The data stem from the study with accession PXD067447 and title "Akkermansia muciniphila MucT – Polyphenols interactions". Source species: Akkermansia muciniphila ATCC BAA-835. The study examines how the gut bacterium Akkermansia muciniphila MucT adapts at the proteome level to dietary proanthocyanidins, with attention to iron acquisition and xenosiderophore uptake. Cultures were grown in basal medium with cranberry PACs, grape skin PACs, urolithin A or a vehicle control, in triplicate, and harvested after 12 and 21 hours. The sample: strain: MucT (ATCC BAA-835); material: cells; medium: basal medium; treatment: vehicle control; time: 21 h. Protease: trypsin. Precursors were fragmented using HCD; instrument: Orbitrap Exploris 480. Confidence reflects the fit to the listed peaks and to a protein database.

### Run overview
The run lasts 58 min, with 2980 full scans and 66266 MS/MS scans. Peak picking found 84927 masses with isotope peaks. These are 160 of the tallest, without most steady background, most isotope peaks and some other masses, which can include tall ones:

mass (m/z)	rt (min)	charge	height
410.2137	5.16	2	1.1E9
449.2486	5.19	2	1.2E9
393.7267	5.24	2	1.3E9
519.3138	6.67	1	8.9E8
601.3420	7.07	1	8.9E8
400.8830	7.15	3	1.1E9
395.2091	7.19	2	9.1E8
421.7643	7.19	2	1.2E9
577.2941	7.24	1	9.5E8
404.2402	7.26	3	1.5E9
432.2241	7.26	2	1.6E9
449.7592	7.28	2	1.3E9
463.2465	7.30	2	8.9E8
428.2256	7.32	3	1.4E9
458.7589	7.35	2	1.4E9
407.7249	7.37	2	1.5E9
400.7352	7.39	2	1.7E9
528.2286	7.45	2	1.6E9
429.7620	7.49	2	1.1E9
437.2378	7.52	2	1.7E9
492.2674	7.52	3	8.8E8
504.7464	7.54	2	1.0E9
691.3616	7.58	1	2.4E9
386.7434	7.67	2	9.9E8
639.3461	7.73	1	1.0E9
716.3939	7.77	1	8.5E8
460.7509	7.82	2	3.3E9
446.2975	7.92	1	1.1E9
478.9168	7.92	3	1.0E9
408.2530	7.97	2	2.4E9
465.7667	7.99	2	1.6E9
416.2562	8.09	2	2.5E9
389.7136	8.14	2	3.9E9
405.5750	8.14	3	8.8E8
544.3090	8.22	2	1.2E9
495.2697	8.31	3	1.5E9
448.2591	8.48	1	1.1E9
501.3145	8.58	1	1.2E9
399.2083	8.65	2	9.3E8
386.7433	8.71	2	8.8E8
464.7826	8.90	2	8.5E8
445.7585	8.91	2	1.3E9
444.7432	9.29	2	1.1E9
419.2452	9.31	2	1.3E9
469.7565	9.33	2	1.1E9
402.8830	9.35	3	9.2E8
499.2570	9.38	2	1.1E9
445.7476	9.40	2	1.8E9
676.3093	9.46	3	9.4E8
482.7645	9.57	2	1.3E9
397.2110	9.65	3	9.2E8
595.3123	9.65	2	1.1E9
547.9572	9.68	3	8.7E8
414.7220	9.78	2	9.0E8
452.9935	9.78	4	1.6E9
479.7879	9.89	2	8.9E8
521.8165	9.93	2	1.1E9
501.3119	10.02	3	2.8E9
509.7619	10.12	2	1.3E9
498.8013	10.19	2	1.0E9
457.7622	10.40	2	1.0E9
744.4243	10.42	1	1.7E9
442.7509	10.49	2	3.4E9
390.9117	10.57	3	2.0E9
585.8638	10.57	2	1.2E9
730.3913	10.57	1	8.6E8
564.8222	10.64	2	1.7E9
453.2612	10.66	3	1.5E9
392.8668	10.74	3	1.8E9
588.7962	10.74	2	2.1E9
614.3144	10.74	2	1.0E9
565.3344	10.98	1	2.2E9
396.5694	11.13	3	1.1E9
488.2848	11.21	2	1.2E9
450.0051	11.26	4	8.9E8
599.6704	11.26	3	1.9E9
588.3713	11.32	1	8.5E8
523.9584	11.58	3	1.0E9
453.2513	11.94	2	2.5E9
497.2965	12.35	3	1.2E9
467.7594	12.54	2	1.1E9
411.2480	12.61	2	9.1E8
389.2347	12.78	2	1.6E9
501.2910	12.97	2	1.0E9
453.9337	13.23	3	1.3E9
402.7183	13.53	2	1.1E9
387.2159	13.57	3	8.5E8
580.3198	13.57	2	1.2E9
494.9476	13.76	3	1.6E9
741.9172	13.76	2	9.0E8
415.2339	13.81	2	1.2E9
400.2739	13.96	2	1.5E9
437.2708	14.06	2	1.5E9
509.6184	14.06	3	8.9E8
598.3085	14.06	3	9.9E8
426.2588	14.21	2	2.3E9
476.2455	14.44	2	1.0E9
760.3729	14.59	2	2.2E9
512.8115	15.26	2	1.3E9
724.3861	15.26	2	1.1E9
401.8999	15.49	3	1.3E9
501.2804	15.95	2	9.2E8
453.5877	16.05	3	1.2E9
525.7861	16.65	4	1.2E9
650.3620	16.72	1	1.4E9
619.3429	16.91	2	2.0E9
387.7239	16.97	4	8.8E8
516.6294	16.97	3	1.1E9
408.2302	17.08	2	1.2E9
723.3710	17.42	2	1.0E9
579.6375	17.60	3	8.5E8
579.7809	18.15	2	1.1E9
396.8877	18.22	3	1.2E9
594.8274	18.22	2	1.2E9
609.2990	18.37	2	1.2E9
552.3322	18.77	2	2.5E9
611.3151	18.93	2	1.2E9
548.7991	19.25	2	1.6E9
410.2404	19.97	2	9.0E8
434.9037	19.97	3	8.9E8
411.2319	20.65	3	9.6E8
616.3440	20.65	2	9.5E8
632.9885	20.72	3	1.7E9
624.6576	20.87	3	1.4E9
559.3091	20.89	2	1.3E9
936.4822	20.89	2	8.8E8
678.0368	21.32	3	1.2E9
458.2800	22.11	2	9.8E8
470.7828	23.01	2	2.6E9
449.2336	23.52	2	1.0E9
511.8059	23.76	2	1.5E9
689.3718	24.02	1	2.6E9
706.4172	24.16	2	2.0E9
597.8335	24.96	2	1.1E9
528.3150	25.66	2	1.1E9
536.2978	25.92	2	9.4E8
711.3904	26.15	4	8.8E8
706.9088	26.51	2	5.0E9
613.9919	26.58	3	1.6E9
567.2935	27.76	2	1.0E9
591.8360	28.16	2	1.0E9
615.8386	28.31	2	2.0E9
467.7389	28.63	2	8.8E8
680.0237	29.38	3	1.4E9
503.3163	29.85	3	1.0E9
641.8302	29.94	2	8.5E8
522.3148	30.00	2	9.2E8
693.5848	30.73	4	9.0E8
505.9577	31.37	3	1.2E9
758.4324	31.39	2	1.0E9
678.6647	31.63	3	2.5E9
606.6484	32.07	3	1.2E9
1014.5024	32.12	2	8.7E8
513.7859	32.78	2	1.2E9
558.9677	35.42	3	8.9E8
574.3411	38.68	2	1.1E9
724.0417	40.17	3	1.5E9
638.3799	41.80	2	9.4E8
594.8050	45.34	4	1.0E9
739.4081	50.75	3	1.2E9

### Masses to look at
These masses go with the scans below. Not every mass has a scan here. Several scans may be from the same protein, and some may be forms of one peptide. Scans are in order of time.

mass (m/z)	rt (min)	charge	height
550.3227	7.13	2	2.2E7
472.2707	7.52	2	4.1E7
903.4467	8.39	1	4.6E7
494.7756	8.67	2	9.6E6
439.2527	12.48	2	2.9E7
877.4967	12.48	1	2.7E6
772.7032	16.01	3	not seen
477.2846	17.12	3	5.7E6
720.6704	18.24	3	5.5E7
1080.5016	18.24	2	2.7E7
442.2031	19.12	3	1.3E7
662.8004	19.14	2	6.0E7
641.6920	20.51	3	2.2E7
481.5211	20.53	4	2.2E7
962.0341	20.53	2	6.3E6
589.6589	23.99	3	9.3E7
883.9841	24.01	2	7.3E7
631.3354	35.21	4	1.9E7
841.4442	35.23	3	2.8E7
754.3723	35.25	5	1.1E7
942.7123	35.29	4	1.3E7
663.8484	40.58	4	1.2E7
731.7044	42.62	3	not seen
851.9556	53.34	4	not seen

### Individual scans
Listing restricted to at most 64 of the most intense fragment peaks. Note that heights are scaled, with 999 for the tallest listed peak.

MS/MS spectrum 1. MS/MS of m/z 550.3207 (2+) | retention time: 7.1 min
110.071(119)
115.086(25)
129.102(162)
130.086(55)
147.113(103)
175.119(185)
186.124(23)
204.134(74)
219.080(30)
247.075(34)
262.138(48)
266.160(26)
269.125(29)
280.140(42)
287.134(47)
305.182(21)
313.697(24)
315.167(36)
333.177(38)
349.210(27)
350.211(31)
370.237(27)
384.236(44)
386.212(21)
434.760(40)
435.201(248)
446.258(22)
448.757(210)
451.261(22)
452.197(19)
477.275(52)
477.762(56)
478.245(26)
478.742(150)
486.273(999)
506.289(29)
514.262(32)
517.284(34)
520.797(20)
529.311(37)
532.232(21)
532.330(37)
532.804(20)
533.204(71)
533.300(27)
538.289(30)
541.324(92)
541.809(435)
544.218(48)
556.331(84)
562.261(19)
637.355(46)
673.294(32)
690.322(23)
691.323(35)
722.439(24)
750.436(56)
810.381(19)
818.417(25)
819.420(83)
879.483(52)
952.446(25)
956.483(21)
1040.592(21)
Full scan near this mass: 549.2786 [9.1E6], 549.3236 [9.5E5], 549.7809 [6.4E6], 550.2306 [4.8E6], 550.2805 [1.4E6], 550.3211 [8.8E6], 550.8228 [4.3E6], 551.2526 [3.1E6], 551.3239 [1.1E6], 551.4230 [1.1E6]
Annotation: 147.113: y1 | 204.134: y2 | 333.177: y3 | 446.258: y4 | 384.236: b6^2 | 448.757: b7^2 | 129.102: y1-H2O | 130.086: y1-NH3 | 186.124: y2-H2O | 315.167: y3-H2O | 538.289: b4-NH3 | 637.355: b5-NH3 | 750.436: b6-NH3 | 879.483: b7-NH3 | 541.809: precursor-NH3^2
Hits:
- RRNQVIEGK - 99%
From: PDZ/DHR/GLGF domain protein (Amuc_0175, B2ULX5)
Probable second peptide in the scan: AAHKQNWDK/2 at m/z 549.28, with 262.138: y2 | 280.140: b3 | 562.261: y4 | 690.322: y5 | 818.417: y6

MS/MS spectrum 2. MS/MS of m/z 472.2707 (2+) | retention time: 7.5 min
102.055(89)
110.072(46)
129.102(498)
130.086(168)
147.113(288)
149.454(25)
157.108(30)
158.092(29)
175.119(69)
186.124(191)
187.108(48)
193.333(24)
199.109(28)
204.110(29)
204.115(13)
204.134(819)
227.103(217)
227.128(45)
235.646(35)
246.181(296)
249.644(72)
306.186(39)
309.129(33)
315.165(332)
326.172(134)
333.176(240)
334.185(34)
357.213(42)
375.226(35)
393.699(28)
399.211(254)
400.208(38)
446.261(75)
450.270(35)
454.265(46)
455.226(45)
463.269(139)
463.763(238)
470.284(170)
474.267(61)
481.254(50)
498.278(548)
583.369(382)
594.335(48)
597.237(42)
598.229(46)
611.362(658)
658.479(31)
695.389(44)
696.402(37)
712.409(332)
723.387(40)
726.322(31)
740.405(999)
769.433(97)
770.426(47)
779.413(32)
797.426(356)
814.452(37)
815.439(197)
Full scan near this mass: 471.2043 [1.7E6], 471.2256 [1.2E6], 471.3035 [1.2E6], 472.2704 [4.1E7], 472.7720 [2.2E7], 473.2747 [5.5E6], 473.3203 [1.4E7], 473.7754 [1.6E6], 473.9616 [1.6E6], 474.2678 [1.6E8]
Against scan 1, the neutral mass is about 156.10 Da lighter. The peaks in common include scan 1's y1, y2, y3 and y4. Moved by the same mass, divided by the ion's charge: scan 1's b6^2 to 306.186 (b5^2 here).
Annotation: 147.113: y1 | 204.134: y2 | 333.176: y3 | 446.261: y4 | 399.211: b3 | 498.278: b4 | 249.644: b4^2 | 611.362: b5 | 306.186: b5^2 | 740.405: b6 | 797.426: b7 | 129.102: y1-H2O | 130.086: y1-NH3 | 186.124: y2-H2O | 187.108: y2-NH3 | 315.165: y3-H2O | 481.254: b4-NH3 | 594.335: b5-NH3 | 779.413: b7-H2O | 470.284: a4 | 583.369: a5 | 712.409: a6 | 769.433: a7 | 463.269: precursor-H2O^2 | 102.055: Imm-E
Hits:
- RNQVIEGK - 99%
From: PDZ/DHR/GLGF domain protein (Amuc_0175, B2ULX5)

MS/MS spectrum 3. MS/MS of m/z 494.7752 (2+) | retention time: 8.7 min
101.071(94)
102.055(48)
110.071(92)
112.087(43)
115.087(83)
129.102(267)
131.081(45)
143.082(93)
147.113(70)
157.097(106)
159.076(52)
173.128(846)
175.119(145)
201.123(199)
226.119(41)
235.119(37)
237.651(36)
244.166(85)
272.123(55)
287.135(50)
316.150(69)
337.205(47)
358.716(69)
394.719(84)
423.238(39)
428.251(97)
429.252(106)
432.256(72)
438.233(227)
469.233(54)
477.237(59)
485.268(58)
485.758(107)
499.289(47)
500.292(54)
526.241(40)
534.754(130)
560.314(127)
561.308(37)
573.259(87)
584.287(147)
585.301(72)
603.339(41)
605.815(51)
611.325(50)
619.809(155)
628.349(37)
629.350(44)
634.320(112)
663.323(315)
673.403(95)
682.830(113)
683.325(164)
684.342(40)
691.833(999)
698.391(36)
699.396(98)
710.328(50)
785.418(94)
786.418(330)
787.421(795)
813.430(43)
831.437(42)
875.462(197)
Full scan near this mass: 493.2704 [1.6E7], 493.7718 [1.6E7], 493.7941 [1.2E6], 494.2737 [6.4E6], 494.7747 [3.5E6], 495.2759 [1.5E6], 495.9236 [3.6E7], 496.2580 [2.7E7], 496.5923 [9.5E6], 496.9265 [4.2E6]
Annotation: 175.119: y1 | 432.256: y3 | 560.314: y4 | 673.403: y5 | 337.205: y5^2 | 394.719: y6^2 | 875.462: y7 | 438.233: y7^2 | 201.123: b2 | 316.150: b3 | 287.135: y2-NH3 | 173.128: a2 | 499.289: LQKE internal | 101.071: Imm-Q | 102.055: Imm-E | 112.087: Imm-R-NH3
Hits:
- LSDLQKER - 99%
From: PDZ/DHR/GLGF domain protein (Amuc_0175, B2ULX5)

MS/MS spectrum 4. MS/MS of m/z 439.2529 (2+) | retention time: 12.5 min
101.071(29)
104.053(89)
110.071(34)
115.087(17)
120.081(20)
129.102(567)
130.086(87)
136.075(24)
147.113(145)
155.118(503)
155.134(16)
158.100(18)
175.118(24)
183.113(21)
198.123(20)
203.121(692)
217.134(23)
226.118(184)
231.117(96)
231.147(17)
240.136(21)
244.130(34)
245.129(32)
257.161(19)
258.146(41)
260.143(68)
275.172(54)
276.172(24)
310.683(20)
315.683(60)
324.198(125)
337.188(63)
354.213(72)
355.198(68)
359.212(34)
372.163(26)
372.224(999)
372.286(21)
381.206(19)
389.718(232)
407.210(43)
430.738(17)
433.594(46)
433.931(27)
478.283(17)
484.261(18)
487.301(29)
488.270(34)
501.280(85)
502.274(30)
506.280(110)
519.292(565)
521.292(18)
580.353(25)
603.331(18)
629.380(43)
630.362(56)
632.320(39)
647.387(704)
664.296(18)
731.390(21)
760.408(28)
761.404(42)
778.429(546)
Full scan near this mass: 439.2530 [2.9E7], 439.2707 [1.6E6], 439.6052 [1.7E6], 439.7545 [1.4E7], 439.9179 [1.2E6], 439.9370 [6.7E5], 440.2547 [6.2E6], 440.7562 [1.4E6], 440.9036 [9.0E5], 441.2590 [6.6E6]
Annotation: 147.113: y1 | 275.172: y2 | 372.224: y3 | 519.292: y4 | 647.387: y5 | 324.198: y5^2 | 778.429: y6 | 389.718: y6^2 | 231.117: b2 | 359.212: b3 | 506.280: b4 | 603.331: b5 | 731.390: b6 | 129.102: y1-H2O | 130.086: y1-NH3 | 257.161: y2-H2O | 258.146: y2-NH3 | 354.213: y3-H2O | 355.198: y3-NH3 | 501.280: y4-H2O | 630.362: y5-NH3 | 315.683: y5-NH3^2 | 761.404: y6-NH3 | 381.206: y6-NH3^2 | 488.270: b4-H2O | 245.129: b4-NH3^2 | 203.121: a2 | 478.283: a4 | 430.738: precursor-NH3^2 | 198.123: PQ-CO internal | 226.118: PQ internal | 260.143: MK internal | 276.172: KF internal | 407.210: MKF internal | 101.071: Imm-Q | 104.053: Imm-M | 120.081: Imm-F
Hits:
- VMKFPQK - 99%
From: PDZ/DHR/GLGF domain protein (Amuc_0175, B2ULX5)

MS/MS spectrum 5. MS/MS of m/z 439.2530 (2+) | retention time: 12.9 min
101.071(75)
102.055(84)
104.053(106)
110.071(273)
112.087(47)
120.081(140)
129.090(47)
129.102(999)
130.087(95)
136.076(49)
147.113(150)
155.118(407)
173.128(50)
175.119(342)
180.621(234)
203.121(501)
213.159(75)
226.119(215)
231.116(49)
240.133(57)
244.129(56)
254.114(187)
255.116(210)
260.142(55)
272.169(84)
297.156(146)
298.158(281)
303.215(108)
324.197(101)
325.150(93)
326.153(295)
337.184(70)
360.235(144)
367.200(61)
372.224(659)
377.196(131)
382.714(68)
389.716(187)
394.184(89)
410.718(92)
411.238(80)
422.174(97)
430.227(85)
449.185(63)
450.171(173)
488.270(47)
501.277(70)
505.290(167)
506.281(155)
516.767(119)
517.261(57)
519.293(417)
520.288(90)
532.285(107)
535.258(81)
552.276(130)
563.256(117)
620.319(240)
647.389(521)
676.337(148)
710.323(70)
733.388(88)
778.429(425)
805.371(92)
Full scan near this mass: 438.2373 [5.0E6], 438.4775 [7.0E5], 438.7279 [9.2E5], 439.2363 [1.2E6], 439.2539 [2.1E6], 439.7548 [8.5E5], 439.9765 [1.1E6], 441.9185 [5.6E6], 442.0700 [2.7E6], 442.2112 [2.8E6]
The same precursor as scan 4 and at about the same time. Shared peaks include scan 4's b4, y1, y3, y4, y5, y5^2, y6 and y6^2.
Annotation: 147.113: y1 | 372.224: y3 | 519.293: y4 | 647.389: y5 | 324.197: y5^2 | 778.429: y6 | 389.716: y6^2 | 231.116: b2 | 506.281: b4 | 129.102: y1-H2O | 130.087: y1-NH3 | 488.270: b4-H2O | 203.121: a2 | 101.071: Imm-Q | 104.053: Imm-M | 120.081: Imm-F
Hits:
- VMKFPQK - 99%
From: PDZ/DHR/GLGF domain protein (Amuc_0175, B2ULX5)

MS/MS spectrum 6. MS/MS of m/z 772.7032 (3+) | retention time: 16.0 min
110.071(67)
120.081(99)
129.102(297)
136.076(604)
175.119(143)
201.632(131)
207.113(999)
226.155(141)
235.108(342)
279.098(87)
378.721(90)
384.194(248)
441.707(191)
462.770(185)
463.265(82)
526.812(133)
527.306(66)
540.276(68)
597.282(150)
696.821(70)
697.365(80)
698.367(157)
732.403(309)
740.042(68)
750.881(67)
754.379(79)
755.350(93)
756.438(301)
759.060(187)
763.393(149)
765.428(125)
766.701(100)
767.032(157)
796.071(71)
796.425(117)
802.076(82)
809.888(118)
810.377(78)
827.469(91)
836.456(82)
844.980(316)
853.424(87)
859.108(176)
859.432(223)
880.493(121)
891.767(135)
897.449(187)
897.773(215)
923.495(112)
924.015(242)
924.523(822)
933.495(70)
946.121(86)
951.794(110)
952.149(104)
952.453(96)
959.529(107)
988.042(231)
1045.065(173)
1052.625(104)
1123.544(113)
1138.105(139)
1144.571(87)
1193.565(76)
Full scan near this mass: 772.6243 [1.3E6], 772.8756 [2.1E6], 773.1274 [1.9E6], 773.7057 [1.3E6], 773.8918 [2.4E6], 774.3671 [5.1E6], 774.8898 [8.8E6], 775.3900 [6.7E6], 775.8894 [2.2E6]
Annotation: 175.119: y1 | 201.632: y3^2 | 384.194: y6^2 | 441.707: y7^2 | 1193.565: y10 | 597.282: y10^2 | 696.821: y12^2 | 809.888: y14^2 | 698.367: b7 | 1123.544: b11 | 810.377: b16-NH3^2 | 766.701: precursor-H2O^3 | 767.032: precursor-NH3^3 | 136.076: Imm-Y
Hits:
- AGRGENIPEAQPVDDSYDARR - 90%
From: PDZ/DHR/GLGF domain protein (Amuc_0175, B2ULX5)

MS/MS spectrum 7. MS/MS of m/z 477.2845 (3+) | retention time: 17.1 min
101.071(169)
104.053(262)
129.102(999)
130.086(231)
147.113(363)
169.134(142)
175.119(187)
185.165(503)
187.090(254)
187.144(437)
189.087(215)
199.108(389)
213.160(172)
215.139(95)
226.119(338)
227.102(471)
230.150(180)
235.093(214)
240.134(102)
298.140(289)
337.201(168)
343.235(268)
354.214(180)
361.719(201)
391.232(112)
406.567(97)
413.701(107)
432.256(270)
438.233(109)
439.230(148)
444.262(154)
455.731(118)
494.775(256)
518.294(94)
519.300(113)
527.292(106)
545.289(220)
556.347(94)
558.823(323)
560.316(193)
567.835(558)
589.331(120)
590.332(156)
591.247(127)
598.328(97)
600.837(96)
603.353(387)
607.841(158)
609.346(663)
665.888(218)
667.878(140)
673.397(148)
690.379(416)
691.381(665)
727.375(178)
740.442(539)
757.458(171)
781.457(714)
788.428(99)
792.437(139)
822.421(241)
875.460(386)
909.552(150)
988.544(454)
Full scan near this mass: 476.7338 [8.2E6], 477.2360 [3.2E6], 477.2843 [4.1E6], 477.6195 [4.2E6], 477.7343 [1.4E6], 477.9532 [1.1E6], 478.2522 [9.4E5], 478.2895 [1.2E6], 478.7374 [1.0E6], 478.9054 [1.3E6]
Against scan 3, this peptide measures about 441.30 Da heavier. The peaks in common include scan 3's y1, y3, y4, y5, y5^2, y7 and y7^2.
Annotation: 175.119: y1 | 432.256: y3 | 560.316: y4 | 673.397: y5 | 337.201: y5^2 | 788.428: y6 | 875.460: y7 | 438.233: y7^2 | 988.544: y8 | 494.775: y8^2 | 558.823: y9^2 | 609.346: y10^2 | 406.567: y10^3 | 665.888: y11^2 | 444.262: y11^3 | 213.160: b2 | 600.837: y10-NH3^2 | 185.165: a2 | 343.235: LTK internal | 101.071: Imm-Q
Hits:
- VLTKLSDLQKER - 99%
From: PDZ/DHR/GLGF domain protein (Amuc_0175, B2ULX5)

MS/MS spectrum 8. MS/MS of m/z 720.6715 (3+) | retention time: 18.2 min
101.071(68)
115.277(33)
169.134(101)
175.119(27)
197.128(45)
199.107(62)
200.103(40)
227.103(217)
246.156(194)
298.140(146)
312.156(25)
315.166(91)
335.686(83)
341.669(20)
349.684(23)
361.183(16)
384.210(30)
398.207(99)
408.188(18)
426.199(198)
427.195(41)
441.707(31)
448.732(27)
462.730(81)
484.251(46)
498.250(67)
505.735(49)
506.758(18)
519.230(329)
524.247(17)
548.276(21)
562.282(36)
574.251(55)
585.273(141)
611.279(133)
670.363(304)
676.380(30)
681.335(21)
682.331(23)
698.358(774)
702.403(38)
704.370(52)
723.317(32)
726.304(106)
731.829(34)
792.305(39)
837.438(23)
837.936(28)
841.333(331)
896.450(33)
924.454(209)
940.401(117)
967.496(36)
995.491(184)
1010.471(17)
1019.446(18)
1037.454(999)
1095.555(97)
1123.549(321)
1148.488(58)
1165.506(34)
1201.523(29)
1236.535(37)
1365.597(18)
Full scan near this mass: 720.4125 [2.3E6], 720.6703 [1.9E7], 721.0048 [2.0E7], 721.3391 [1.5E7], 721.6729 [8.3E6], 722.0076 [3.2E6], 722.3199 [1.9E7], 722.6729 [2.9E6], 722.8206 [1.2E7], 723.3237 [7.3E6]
Against scan 6, the neutral mass is about 156.10 Da lighter. The peaks in common include that scan's b7, b11 and y1. Moved by the same mass, divided by the ion's charge: scan 6's y10 to 1037.454 (y9 here), y10^2 to 519.230 (y9^2 here), y14^2 to 731.829 (y13^2 here).
Annotation: 175.119: y1 | 246.156: y2 | 361.183: y3 | 524.247: y4 | 611.279: y5 | 726.304: y6 | 841.333: y7 | 940.401: y8 | 1037.454: y9 | 519.230: y9^2 | 1165.506: y10 | 1365.597: y12 | 731.829: y13^2 | 585.273: b6 | 698.358: b7 | 349.684: b7^2 | 398.207: b8^2 | 924.454: b9 | 462.730: b9^2 | 995.491: b10 | 498.250: b10^2 | 1123.549: b11 | 562.282: b11^2 | 1019.446: y9-H2O | 1148.488: y10-NH3 | 574.251: y10-H2O^2 | 723.317: y13-NH3^2 | 681.335: b7-NH3 | 101.071: a2 | 670.363: a7 | 967.496: a10 | 1095.555: a11 | 169.134: PV-CO internal | 197.128: PV internal | 199.107: PE-CO internal | 200.103: AQ internal | 227.103: PE internal | 298.140: PEA internal | 312.156: PVD internal | 426.199: PEAQ internal
Hits:
- AGRGENIPEAQPVDDSYDAR - 99%
From: PDZ/DHR/GLGF domain protein (Amuc_0175, B2ULX5)

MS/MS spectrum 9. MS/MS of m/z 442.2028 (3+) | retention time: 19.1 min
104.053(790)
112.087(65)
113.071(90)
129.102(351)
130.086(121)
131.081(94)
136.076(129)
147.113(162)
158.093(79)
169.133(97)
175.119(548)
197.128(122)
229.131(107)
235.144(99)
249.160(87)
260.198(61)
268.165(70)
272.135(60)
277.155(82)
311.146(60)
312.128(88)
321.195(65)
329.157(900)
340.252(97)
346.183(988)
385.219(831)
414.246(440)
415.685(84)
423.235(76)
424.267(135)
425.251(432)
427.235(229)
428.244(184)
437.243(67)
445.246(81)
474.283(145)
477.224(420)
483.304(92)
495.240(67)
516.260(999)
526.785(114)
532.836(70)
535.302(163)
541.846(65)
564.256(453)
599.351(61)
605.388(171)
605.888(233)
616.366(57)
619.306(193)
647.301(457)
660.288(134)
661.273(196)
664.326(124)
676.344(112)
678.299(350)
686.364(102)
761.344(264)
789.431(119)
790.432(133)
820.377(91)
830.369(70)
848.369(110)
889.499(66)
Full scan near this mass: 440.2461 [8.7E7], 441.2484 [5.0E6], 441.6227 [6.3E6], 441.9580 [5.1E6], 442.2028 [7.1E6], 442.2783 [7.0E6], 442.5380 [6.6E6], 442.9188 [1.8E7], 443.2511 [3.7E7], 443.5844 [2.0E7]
Annotation: 175.119: y1 | 346.183: y3 | 477.224: y4 | 564.256: y5 | 678.299: y6 | 385.219: b3 | 516.260: b4 | 647.301: b5 | 761.344: b6 | 848.369: b7 | 158.093: y1-NH3 | 272.135: y2-NH3 | 329.157: y3-NH3 | 660.288: y6-H2O | 661.273: y6-NH3 | 830.369: b7-H2O | 415.685: b7-H2O^2 | 619.306: a5 | 820.377: a7 | 104.053: Imm-M | 112.087: Imm-R-NH3
Hits:
- RLDMMNSMGNR - 99%
From: PDZ/DHR/GLGF domain protein (Amuc_0175, B2ULX5)

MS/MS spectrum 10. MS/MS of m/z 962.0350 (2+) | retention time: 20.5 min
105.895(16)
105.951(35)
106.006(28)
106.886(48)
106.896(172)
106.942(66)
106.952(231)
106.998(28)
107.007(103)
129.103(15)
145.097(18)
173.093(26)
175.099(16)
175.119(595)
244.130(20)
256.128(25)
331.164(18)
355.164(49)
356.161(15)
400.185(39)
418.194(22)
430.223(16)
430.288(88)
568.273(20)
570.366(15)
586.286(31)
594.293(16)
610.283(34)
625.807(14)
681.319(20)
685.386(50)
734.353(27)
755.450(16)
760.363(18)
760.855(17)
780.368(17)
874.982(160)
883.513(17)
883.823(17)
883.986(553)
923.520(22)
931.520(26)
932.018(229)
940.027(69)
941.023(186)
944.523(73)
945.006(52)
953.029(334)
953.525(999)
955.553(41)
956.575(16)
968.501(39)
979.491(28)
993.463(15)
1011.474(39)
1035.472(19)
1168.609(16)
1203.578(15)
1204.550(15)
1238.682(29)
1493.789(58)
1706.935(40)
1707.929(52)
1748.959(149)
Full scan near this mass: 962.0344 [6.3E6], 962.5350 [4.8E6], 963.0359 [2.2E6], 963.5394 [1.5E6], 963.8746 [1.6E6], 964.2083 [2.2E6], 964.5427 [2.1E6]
Annotation: 175.119: y1 | 430.288: y3 | 755.450: y6 | 955.553: y8 | 1238.682: y11 | 685.386: b7 | 968.501: b10 | 1168.609: b12 | 1493.789: b15 | 1748.959: b17 | 874.982: b17^2 | 953.029: precursor-H2O^2 | 953.525: precursor-NH3^2
Hits:
- AAMVGVRPGETVPVEVRR - 90%
From: PDZ/DHR/GLGF domain protein (Amuc_0175, B2ULX5)

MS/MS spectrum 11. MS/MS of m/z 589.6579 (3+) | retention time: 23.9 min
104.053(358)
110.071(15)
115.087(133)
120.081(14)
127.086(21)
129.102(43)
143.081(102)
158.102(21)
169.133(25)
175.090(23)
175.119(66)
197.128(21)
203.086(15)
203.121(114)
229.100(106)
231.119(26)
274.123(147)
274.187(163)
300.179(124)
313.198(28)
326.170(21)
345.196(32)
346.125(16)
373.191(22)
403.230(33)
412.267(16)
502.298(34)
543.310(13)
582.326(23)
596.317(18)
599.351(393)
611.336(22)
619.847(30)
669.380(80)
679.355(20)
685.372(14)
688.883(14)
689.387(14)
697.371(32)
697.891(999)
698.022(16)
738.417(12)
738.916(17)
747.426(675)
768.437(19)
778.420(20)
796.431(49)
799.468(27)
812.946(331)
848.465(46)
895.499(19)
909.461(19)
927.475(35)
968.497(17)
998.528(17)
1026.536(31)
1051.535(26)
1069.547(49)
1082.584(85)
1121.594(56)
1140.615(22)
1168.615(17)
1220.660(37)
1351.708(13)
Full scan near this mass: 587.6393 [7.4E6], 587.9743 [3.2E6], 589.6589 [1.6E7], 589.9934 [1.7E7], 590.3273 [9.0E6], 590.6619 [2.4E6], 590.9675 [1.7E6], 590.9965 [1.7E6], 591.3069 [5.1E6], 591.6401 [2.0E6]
Relative to scan 10, this peptide measures about 156.10 Da lighter. Shared peaks include scan 10's b10, b12 and y1. Shifted by that mass: scan 10's y3 to 274.187 (y2 here), y6 to 599.351 (y5 here), y8 to 799.468 (y7 here), y11 to 1082.584 (y10 here).
Annotation: 175.119: y1 | 274.187: y2 | 403.230: y3 | 502.298: y4 | 599.351: y5 | 300.179: y5^2 | 799.468: y7 | 1082.584: y10 | 619.847: y11^2 | 669.380: y12^2 | 697.891: y13^2 | 747.426: y14^2 | 812.946: y15^2 | 848.465: y16^2 | 143.081: b2 | 274.123: b3 | 373.191: b4 | 968.497: b10 | 1069.547: b11 | 1168.615: b12 | 582.326: y5-NH3 | 611.336: y11-NH3^2 | 688.883: y13-H2O^2 | 738.417: y14-H2O^2 | 738.916: y14-NH3^2 | 1051.535: b11-H2O | 115.087: a2 | 345.196: a4 | 1140.615: a12 | 169.133: VP-CO internal | 175.090: AM-CO internal | 197.128: VP internal | 203.086: AM internal | 313.198: GVR internal | 326.170: PVE internal | 412.267: VGVR internal | 104.053: Imm-M | 689.387: y13-H2O^2+i
Hits:
- AAMVGVRPGETVPVEVR - 99%
From: PDZ/DHR/GLGF domain protein (Amuc_0175, B2ULX5)

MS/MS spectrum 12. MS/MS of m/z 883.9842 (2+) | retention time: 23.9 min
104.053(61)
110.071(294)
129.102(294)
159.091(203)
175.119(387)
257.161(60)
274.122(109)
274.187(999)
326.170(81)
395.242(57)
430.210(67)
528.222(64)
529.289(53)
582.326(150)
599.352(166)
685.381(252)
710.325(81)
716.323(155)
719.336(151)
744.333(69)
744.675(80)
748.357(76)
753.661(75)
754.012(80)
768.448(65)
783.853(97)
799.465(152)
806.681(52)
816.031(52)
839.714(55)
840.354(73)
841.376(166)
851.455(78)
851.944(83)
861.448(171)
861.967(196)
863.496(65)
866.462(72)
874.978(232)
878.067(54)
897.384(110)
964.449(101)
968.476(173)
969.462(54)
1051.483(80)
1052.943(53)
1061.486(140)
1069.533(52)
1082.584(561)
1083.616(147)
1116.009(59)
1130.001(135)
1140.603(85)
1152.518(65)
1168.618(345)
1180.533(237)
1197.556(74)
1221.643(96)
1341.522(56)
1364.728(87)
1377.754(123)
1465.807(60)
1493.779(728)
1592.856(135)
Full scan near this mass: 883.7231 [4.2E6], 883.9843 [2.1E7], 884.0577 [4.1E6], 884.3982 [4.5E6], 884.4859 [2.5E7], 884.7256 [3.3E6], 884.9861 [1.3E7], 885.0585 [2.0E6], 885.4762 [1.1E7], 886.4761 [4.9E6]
The same neutral mass as scan 11, in a different charge state and at about the same time. Recurring here: that scan's b3, b11, b12, y1, y2, y5, y7 and y10.
Annotation: 175.119: y1 | 274.187: y2 | 599.352: y5 | 799.465: y7 | 1082.584: y10 | 274.122: b3 | 430.210: b5 | 685.381: b7 | 1069.533: b11 | 1168.618: b12 | 1364.728: b14 | 1493.779: b15 | 1592.856: b16 | 257.161: y2-NH3 | 582.326: y5-NH3 | 1221.643: y11-NH3 | 1377.754: y13-NH3 | 874.978: precursor-H2O^2 | 326.170: PVE internal | 104.053: Imm-M
Hits:
- AAMVGVRPGETVPVEVR - 99%
From: PDZ/DHR/GLGF domain protein (Amuc_0175, B2ULX5)

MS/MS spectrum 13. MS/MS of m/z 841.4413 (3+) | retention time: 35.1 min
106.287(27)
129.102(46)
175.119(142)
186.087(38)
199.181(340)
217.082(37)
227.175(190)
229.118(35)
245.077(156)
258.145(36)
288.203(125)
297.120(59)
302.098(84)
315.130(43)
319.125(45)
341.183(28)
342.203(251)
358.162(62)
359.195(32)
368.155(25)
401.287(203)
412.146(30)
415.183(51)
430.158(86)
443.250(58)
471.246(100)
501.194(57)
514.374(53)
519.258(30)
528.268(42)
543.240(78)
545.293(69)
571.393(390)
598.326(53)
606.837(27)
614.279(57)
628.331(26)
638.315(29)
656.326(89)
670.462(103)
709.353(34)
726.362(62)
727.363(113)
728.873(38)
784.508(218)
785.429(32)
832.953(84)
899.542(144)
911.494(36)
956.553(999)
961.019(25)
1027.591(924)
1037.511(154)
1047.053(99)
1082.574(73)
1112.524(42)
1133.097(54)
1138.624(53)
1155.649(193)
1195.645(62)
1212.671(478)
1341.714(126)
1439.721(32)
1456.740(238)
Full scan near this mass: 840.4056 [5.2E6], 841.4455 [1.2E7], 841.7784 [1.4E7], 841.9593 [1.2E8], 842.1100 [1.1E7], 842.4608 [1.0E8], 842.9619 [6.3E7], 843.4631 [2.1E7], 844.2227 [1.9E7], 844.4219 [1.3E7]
Annotation: 175.119: y1 | 288.203: y2 | 726.362: y6 | 1037.511: y9 | 519.258: y9^2 | 911.494: y16^2 | 961.019: y17^2 | 1047.053: y19^2 | 1082.574: y20^2 | 1133.097: y21^2 | 258.145: b3 | 359.195: b4 | 341.183: b4-H2O | 832.953: b17-NH3^2
Hits:
- SGLTAGDVLMKLNGKPVDGMYSIR - 90%
From: PDZ/DHR/GLGF domain protein (Amuc_0175, B2ULX5)
Probable second peptide in the scan: LLDEGQAGDNVGLLLR/2 at m/z 841.96, with 227.175: b2 | 342.203: b3 | 401.287: y3 | 471.246: b4 | 514.374: y4 | 528.268: b5 | 571.393: y5 | 656.326: b6 | 670.462: y6 | 727.363: b7 | 784.508: y7 | 956.553: y9 | 1027.591: y10 | 1112.524: b11 | 1155.649: y11 | 1212.671: y12 | 1341.714: y13 | 1456.740: y14

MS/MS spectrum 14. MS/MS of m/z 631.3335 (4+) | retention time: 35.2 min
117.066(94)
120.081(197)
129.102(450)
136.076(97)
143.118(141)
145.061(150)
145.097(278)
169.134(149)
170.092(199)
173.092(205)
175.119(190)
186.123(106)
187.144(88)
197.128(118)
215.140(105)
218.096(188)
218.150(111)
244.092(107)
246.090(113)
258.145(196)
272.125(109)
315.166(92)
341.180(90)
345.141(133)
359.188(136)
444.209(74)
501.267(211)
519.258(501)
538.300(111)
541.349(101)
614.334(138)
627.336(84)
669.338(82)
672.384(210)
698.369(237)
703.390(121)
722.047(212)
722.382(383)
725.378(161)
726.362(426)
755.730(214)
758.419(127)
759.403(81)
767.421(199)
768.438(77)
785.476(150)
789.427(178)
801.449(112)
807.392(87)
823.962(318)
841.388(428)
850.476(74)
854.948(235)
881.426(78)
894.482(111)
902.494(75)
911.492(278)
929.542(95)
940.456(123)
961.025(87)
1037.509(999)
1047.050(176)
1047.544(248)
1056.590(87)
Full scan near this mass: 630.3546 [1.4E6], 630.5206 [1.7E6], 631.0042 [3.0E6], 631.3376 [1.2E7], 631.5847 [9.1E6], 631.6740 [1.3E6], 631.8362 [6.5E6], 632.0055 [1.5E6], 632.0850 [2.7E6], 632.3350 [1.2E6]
Same neutral mass as scan 13, in a different charge state and at about the same time. Recurring here: scan 13's b3, y1, y6, y9, y9^2, y16^2, y17^2 and y19^2.
Annotation: 175.119: y1 | 538.300: y4 | 669.338: y5 | 726.362: y6 | 841.388: y7 | 940.456: y8 | 1037.509: y9 | 519.258: y9^2 | 725.378: y13^2 | 789.427: y14^2 | 854.948: y15^2 | 911.492: y16^2 | 961.025: y17^2 | 1047.050: y19^2 | 698.369: y19^3 | 722.047: y20^3 | 755.730: y21^3 | 145.061: b2 | 258.145: b3 | 341.180: b4-H2O | 117.066: a2 | 145.097: TA-CO internal | 169.134: PV-CO internal | 173.092: TA internal | 186.123: GK internal | 187.144: LT-CO internal | 197.128: PV internal | 215.140: LT internal | 244.092: AGD internal | 272.125: GDV internal | 345.141: TAGD internal | 136.076: Imm-Y | 722.382: y20^3+i | 1047.544: y19^2+i
Hits:
- SGLTAGDVLMKLNGKPVDGMYSIR - 99%
From: PDZ/DHR/GLGF domain protein (Amuc_0175, B2ULX5)

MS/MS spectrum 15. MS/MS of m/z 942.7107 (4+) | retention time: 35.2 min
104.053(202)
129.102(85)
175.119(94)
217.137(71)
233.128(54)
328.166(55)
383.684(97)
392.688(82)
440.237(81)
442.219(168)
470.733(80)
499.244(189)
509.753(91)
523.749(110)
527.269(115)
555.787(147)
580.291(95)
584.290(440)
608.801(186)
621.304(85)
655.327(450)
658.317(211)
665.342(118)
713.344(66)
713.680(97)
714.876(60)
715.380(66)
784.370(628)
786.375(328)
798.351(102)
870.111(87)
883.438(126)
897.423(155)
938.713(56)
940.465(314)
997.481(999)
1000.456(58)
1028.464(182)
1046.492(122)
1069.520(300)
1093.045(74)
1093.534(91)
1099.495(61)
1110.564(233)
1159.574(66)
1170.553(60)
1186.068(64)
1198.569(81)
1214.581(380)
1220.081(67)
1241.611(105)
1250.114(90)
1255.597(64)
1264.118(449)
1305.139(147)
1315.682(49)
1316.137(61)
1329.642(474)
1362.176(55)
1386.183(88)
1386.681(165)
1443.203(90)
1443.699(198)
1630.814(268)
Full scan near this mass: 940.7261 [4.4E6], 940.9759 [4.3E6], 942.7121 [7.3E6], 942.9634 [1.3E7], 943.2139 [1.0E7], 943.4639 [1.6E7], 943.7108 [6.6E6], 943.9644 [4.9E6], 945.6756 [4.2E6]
Annotation: 175.119: y1 | 440.237: y4 | 527.269: y5 | 584.290: y6 | 655.327: y7 | 328.166: y7^2 | 784.370: y8 | 392.688: y8^2 | 940.465: y10 | 470.733: y10^2 | 997.481: y11 | 499.244: y11^2 | 1110.564: y12 | 555.787: y12^2 | 1241.611: y13 | 621.304: y13^2 | 1069.520: y21^2 | 713.344: y21^3 | 1170.553: y23^2 | 1220.081: y24^2 | 1305.139: y26^2 | 658.317: b6 | 786.375: b7 | 442.219: b8^2 | 1046.492: b9 | 523.749: b9^2 | 1159.574: b10 | 580.291: b10^2 | 608.801: b11^2 | 665.342: b12^2 | 714.876: b13^2 | 1630.814: b15 | 1093.045: b19^2 | 1186.068: b21^2 | 1214.581: b22^2 | 1264.118: b23^2 | 1329.642: b24^2 | 1386.183: b25^2 | 1443.203: b27^2 | 1198.569: b35^3 | 383.684: y8-H2O^2 | 1093.534: y12-NH3 | 1255.597: b23-NH3^2 | 104.053: Imm-M | 713.680: y21^3+i | 715.380: b13^2+i | 1386.681: b25^2+i | 1443.699: b27^2+i
Hits:
- SLRADDQPYLGIVSDPRWDGEGVMIGGVEAGSGAHR - 99%
From: PDZ/DHR/GLGF domain protein (Amuc_0175, B2ULX5)

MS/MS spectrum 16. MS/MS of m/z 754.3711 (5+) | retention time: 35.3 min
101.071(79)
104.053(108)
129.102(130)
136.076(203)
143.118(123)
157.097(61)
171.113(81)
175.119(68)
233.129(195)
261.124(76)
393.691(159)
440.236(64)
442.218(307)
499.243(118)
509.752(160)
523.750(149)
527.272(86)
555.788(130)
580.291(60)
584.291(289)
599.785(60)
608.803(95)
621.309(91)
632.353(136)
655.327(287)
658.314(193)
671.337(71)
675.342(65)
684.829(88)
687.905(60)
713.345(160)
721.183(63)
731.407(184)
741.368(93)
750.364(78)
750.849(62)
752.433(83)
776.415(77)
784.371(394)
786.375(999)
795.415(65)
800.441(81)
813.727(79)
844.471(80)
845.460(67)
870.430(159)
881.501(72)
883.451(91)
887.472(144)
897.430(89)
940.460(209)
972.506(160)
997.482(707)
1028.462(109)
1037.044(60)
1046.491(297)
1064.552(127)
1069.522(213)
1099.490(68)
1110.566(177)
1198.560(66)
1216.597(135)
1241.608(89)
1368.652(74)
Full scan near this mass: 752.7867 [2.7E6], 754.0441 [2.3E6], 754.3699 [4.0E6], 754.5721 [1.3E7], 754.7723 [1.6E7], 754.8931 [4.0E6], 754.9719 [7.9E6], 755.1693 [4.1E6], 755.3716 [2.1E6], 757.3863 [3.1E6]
Same neutral mass as scan 15, in a different charge state and at about the same time. The peaks in common include scan 15's y11, y11^2, y12, y12^2, y13, y13^2, y21^2 and y21^3.
Annotation: 175.119: y1 | 440.236: y4 | 527.272: y5 | 584.291: y6 | 655.327: y7 | 784.371: y8 | 940.460: y10 | 997.482: y11 | 499.243: y11^2 | 1110.566: y12 | 555.788: y12^2 | 1241.608: y13 | 621.309: y13^2 | 1069.522: y21^2 | 713.345: y21^3 | 813.727: y24^3 | 870.430: y26^3 | 658.314: b6 | 786.375: b7 | 393.691: b7^2 | 442.218: b8^2 | 1046.491: b9 | 523.750: b9^2 | 580.291: b10^2 | 1216.597: b11 | 608.803: b11^2 | 129.102: GV-CO internal | 143.118: LG-CO internal | 157.097: GV internal | 171.113: LG internal | 233.129: PY-CO internal | 261.124: PY internal | 101.071: Imm-Q | 104.053: Imm-M | 136.076: Imm-Y
Hits:
- SLRADDQPYLGIVSDPRWDGEGVMIGGVEAGSGAHR - 99%
From: PDZ/DHR/GLGF domain protein (Amuc_0175, B2ULX5)

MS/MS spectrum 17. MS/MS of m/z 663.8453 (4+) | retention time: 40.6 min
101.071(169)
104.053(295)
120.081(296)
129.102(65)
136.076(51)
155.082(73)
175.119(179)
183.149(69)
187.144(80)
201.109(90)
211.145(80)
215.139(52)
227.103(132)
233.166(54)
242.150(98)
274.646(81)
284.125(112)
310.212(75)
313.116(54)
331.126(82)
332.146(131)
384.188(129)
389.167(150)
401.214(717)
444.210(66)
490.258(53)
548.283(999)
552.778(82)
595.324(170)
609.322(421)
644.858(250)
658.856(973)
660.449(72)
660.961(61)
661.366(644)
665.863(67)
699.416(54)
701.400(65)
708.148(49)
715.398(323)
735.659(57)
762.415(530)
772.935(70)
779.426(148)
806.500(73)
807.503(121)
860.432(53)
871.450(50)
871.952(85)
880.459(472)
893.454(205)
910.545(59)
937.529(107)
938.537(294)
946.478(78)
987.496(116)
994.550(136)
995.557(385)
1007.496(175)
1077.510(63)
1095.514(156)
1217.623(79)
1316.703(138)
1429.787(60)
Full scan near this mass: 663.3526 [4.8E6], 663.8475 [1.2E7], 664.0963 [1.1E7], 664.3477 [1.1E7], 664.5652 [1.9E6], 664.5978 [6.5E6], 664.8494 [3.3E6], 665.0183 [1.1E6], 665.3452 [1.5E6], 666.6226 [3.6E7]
Annotation: 175.119: y1 | 401.214: y3 | 201.109: y3^2 | 548.283: y4 | 274.646: y4^2 | 661.366: y5 | 762.415: y6 | 893.454: y7 | 1095.514: y9 | 860.432: b7 | 1007.496: b8 | 552.778: b9^2 | 609.322: b10^2 | 1316.703: b11 | 658.856: b11^2 | 1429.787: b12 | 715.398: b12^2 | 779.426: b13^2 | 880.459: b15^2 | 384.188: y3-NH3 | 1077.510: y9-H2O | 871.450: b15-H2O^2 | 987.496: b17-H2O^2 | 183.149: PL-CO internal | 187.144: TL-CO internal | 211.145: PL internal | 215.139: TL internal | 227.103: PE internal | 242.150: IQ internal | 310.212: PLV internal | 313.116: QSD-H2O internal | 331.126: QSD internal | 444.210: IQSD internal | 101.071: Imm-Q | 104.053: Imm-M | 120.081: Imm-F | 871.952: b15-H2O^2+i
Hits:
- MSLKRDEFPLVIQSDMTLFPER - 99%
From: PDZ/DHR/GLGF domain protein (Amuc_0175, B2ULX5)
Probable second peptide in the scan: YIRLIFMGPES/2 at m/z 663.35, with 332.146: y3 | 389.167: y4 | 937.529: b7 | 994.550: b8

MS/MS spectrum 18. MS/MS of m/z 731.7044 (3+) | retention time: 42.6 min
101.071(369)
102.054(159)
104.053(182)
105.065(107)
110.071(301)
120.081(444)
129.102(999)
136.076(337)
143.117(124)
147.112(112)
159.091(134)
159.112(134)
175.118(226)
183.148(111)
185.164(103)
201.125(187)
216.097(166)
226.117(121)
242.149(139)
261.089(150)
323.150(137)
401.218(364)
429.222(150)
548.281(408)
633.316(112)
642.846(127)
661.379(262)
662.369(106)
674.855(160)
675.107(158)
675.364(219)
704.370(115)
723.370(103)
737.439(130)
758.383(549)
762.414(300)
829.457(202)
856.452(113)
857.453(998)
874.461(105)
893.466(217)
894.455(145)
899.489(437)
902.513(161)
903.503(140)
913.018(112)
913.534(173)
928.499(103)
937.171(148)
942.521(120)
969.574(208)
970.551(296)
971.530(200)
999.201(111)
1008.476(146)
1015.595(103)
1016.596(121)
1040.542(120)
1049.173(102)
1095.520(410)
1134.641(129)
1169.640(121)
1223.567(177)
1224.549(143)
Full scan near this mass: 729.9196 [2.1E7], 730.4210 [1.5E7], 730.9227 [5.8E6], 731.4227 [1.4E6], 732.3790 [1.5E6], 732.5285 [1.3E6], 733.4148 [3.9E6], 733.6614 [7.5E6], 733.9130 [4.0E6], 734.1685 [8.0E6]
Against scan 17, the neutral mass is about 459.26 Da lighter. The peaks in common include scan 17's y1, y3, y4, y5, y6, y7 and y9. Moved by the same mass, divided by the ion's charge: that scan's b9^2 to 323.150 (b5^2 here), b11 to 857.453 (b7 here), b11^2 to 429.222 (b7^2 here).
Annotation: 175.118: y1 | 401.218: y3 | 548.281: y4 | 661.379: y5 | 762.414: y6 | 893.466: y7 | 1008.476: y8 | 1095.520: y9 | 1223.567: y10 | 323.150: b5^2 | 758.383: b6 | 857.453: b7 | 429.222: b7^2 | 970.551: b8 | 829.457: a7 | 101.071: Imm-Q | 102.054: Imm-E | 104.053: Imm-M | 120.081: Imm-F
Hits:
- RDEFPLVIQSDMTLFPER - 99%
From: PDZ/DHR/GLGF domain protein (Amuc_0175, B2ULX5)

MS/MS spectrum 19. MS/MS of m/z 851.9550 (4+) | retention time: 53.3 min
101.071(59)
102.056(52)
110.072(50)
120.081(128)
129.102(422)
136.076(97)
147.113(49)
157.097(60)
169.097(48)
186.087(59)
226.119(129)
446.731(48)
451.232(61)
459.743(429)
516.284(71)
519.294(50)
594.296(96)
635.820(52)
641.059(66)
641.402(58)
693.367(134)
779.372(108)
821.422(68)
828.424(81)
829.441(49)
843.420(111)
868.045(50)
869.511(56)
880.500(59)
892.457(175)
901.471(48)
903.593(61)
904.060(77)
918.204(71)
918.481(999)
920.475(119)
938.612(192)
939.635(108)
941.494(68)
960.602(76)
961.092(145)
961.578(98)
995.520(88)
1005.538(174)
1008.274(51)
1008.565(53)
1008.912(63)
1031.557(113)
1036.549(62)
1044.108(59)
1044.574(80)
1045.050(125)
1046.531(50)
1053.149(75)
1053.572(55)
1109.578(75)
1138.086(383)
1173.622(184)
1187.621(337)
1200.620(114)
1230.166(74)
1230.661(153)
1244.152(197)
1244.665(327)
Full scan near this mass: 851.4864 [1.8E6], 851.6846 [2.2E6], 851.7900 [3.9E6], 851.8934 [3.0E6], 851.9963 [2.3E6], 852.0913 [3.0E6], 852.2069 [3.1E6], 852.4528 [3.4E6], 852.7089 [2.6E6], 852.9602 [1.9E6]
Annotation: 594.296: y4 | 693.367: y5 | 821.422: y6 | 918.481: y7 | 459.743: y7^2 | 1031.557: y8 | 516.284: y8^2 | 829.441: y14^2 | 1200.620: y20^2 | 779.372: b7 | 892.457: b8 | 446.731: b8^2 | 1005.538: b9 | 995.520: b17^2 | 1045.050: b18^2 | 1109.578: b19^2 | 1138.086: b20^2 | 1187.621: b21^2 | 1244.152: b22^2 | 451.232: y7-NH3^2 | 1036.549: b18-NH3^2 | 101.071: a2 | 129.102: GV-CO internal | 157.097: GV internal | 226.119: PQ internal | 102.056: Imm-E | 136.076: Imm-Y | 1244.665: b22^2+i
Hits:
- AGRTETYILPSWICRELVEGVLPQVQQYR - 90%
From: PDZ/DHR/GLGF domain protein (Amuc_0175, B2ULX5)

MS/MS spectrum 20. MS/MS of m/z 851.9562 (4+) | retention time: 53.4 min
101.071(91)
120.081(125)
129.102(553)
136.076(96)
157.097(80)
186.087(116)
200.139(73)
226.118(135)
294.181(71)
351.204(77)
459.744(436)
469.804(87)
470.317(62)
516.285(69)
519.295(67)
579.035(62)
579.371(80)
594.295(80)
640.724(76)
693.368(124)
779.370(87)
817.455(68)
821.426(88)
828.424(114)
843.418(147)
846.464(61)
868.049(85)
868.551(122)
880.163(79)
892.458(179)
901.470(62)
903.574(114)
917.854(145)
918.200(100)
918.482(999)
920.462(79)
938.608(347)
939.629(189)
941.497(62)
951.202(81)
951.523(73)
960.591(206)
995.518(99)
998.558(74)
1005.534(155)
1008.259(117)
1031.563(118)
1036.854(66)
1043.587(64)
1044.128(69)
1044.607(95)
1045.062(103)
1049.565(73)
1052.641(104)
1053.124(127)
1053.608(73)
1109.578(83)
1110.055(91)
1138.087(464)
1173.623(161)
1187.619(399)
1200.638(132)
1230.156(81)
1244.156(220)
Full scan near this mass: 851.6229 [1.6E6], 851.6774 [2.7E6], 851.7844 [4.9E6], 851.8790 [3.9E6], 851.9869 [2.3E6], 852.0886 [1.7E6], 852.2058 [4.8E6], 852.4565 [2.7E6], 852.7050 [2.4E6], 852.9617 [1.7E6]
Same precursor as scan 19 and at about the same time. Shared peaks include that scan's y4, y5, y6, y7, y7^2, y8, y8^2 and y20^2.
Annotation: 594.295: y4 | 693.368: y5 | 821.426: y6 | 918.482: y7 | 459.744: y7^2 | 1031.563: y8 | 516.285: y8^2 | 1200.638: y20^2 | 779.370: b7 | 892.458: b8 | 1005.534: b9 | 995.518: b17^2 | 1045.062: b18^2 | 1109.578: b19^2 | 1138.087: b20^2 | 1187.619: b21^2 | 1244.156: b22^2 | 901.470: y7-NH3 | 101.071: a2 | 129.102: GV-CO internal | 157.097: GV internal | 226.118: PQ internal | 136.076: Imm-Y
Hits:
- AGRTETYILPSWICRELVEGVLPQVQQYR - 90%
From: PDZ/DHR/GLGF domain protein (Amuc_0175, B2ULX5)

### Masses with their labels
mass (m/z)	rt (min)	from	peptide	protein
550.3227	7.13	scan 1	RRNQVIEGK	PDZ/DHR/GLGF domain protein (B2ULX5)
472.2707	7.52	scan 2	RNQVIEGK	PDZ/DHR/GLGF domain protein (B2ULX5)
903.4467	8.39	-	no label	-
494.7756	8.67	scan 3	LSDLQKER	PDZ/DHR/GLGF domain protein (B2ULX5)
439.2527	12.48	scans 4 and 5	VMKFPQK	PDZ/DHR/GLGF domain protein (B2ULX5)
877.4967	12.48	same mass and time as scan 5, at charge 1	VMKFPQK	PDZ/DHR/GLGF domain protein (B2ULX5)
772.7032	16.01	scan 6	AGRGENIPEAQPVDDSYDARR	PDZ/DHR/GLGF domain protein (B2ULX5)
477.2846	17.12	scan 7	VLTKLSDLQKER	PDZ/DHR/GLGF domain protein (B2ULX5)
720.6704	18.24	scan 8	AGRGENIPEAQPVDDSYDAR	PDZ/DHR/GLGF domain protein (B2ULX5)
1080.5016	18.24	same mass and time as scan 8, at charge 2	AGRGENIPEAQPVDDSYDAR	PDZ/DHR/GLGF domain protein (B2ULX5)
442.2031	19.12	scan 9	RLDMMNSMGNR	PDZ/DHR/GLGF domain protein (B2ULX5)
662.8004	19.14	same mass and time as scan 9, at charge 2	RLDMMNSMGNR	PDZ/DHR/GLGF domain protein (B2ULX5)
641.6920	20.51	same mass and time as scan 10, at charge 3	AAMVGVRPGETVPVEVRR	PDZ/DHR/GLGF domain protein (B2ULX5)
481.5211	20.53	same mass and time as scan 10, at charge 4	AAMVGVRPGETVPVEVRR	PDZ/DHR/GLGF domain protein (B2ULX5)
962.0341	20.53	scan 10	AAMVGVRPGETVPVEVRR	PDZ/DHR/GLGF domain protein (B2ULX5)
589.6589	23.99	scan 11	AAMVGVRPGETVPVEVR	PDZ/DHR/GLGF domain protein (B2ULX5)
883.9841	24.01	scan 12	AAMVGVRPGETVPVEVR	PDZ/DHR/GLGF domain protein (B2ULX5)
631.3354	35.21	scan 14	SGLTAGDVLMKLNGKPVDGMYSIR	PDZ/DHR/GLGF domain protein (B2ULX5)
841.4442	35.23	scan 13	SGLTAGDVLMKLNGKPVDGMYSIR	PDZ/DHR/GLGF domain protein (B2ULX5)
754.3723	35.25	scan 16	SLRADDQPYLGIVSDPRWDGEGVMIGGVEAGSGAHR	PDZ/DHR/GLGF domain protein (B2ULX5)
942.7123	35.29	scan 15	SLRADDQPYLGIVSDPRWDGEGVMIGGVEAGSGAHR	PDZ/DHR/GLGF domain protein (B2ULX5)
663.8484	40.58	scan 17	MSLKRDEFPLVIQSDMTLFPER	PDZ/DHR/GLGF domain protein (B2ULX5)
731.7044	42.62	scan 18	RDEFPLVIQSDMTLFPER	PDZ/DHR/GLGF domain protein (B2ULX5)
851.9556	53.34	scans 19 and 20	AGRTETYILPSWICRELVEGVLPQVQQYR	PDZ/DHR/GLGF domain protein (B2ULX5)

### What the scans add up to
- Scans 1, 2, 3, 4, 5, 6, 7, 8, 9, 10, 11, 12, 13, 14, 15, 16, 17, 18, 19 and 20: 15 peptides of PDZ/DHR/GLGF domain protein (Amuc_0175, B2ULX5). These scans cover residues 81-92, 166-251, 260-299 and 319-368 of its 390 residues.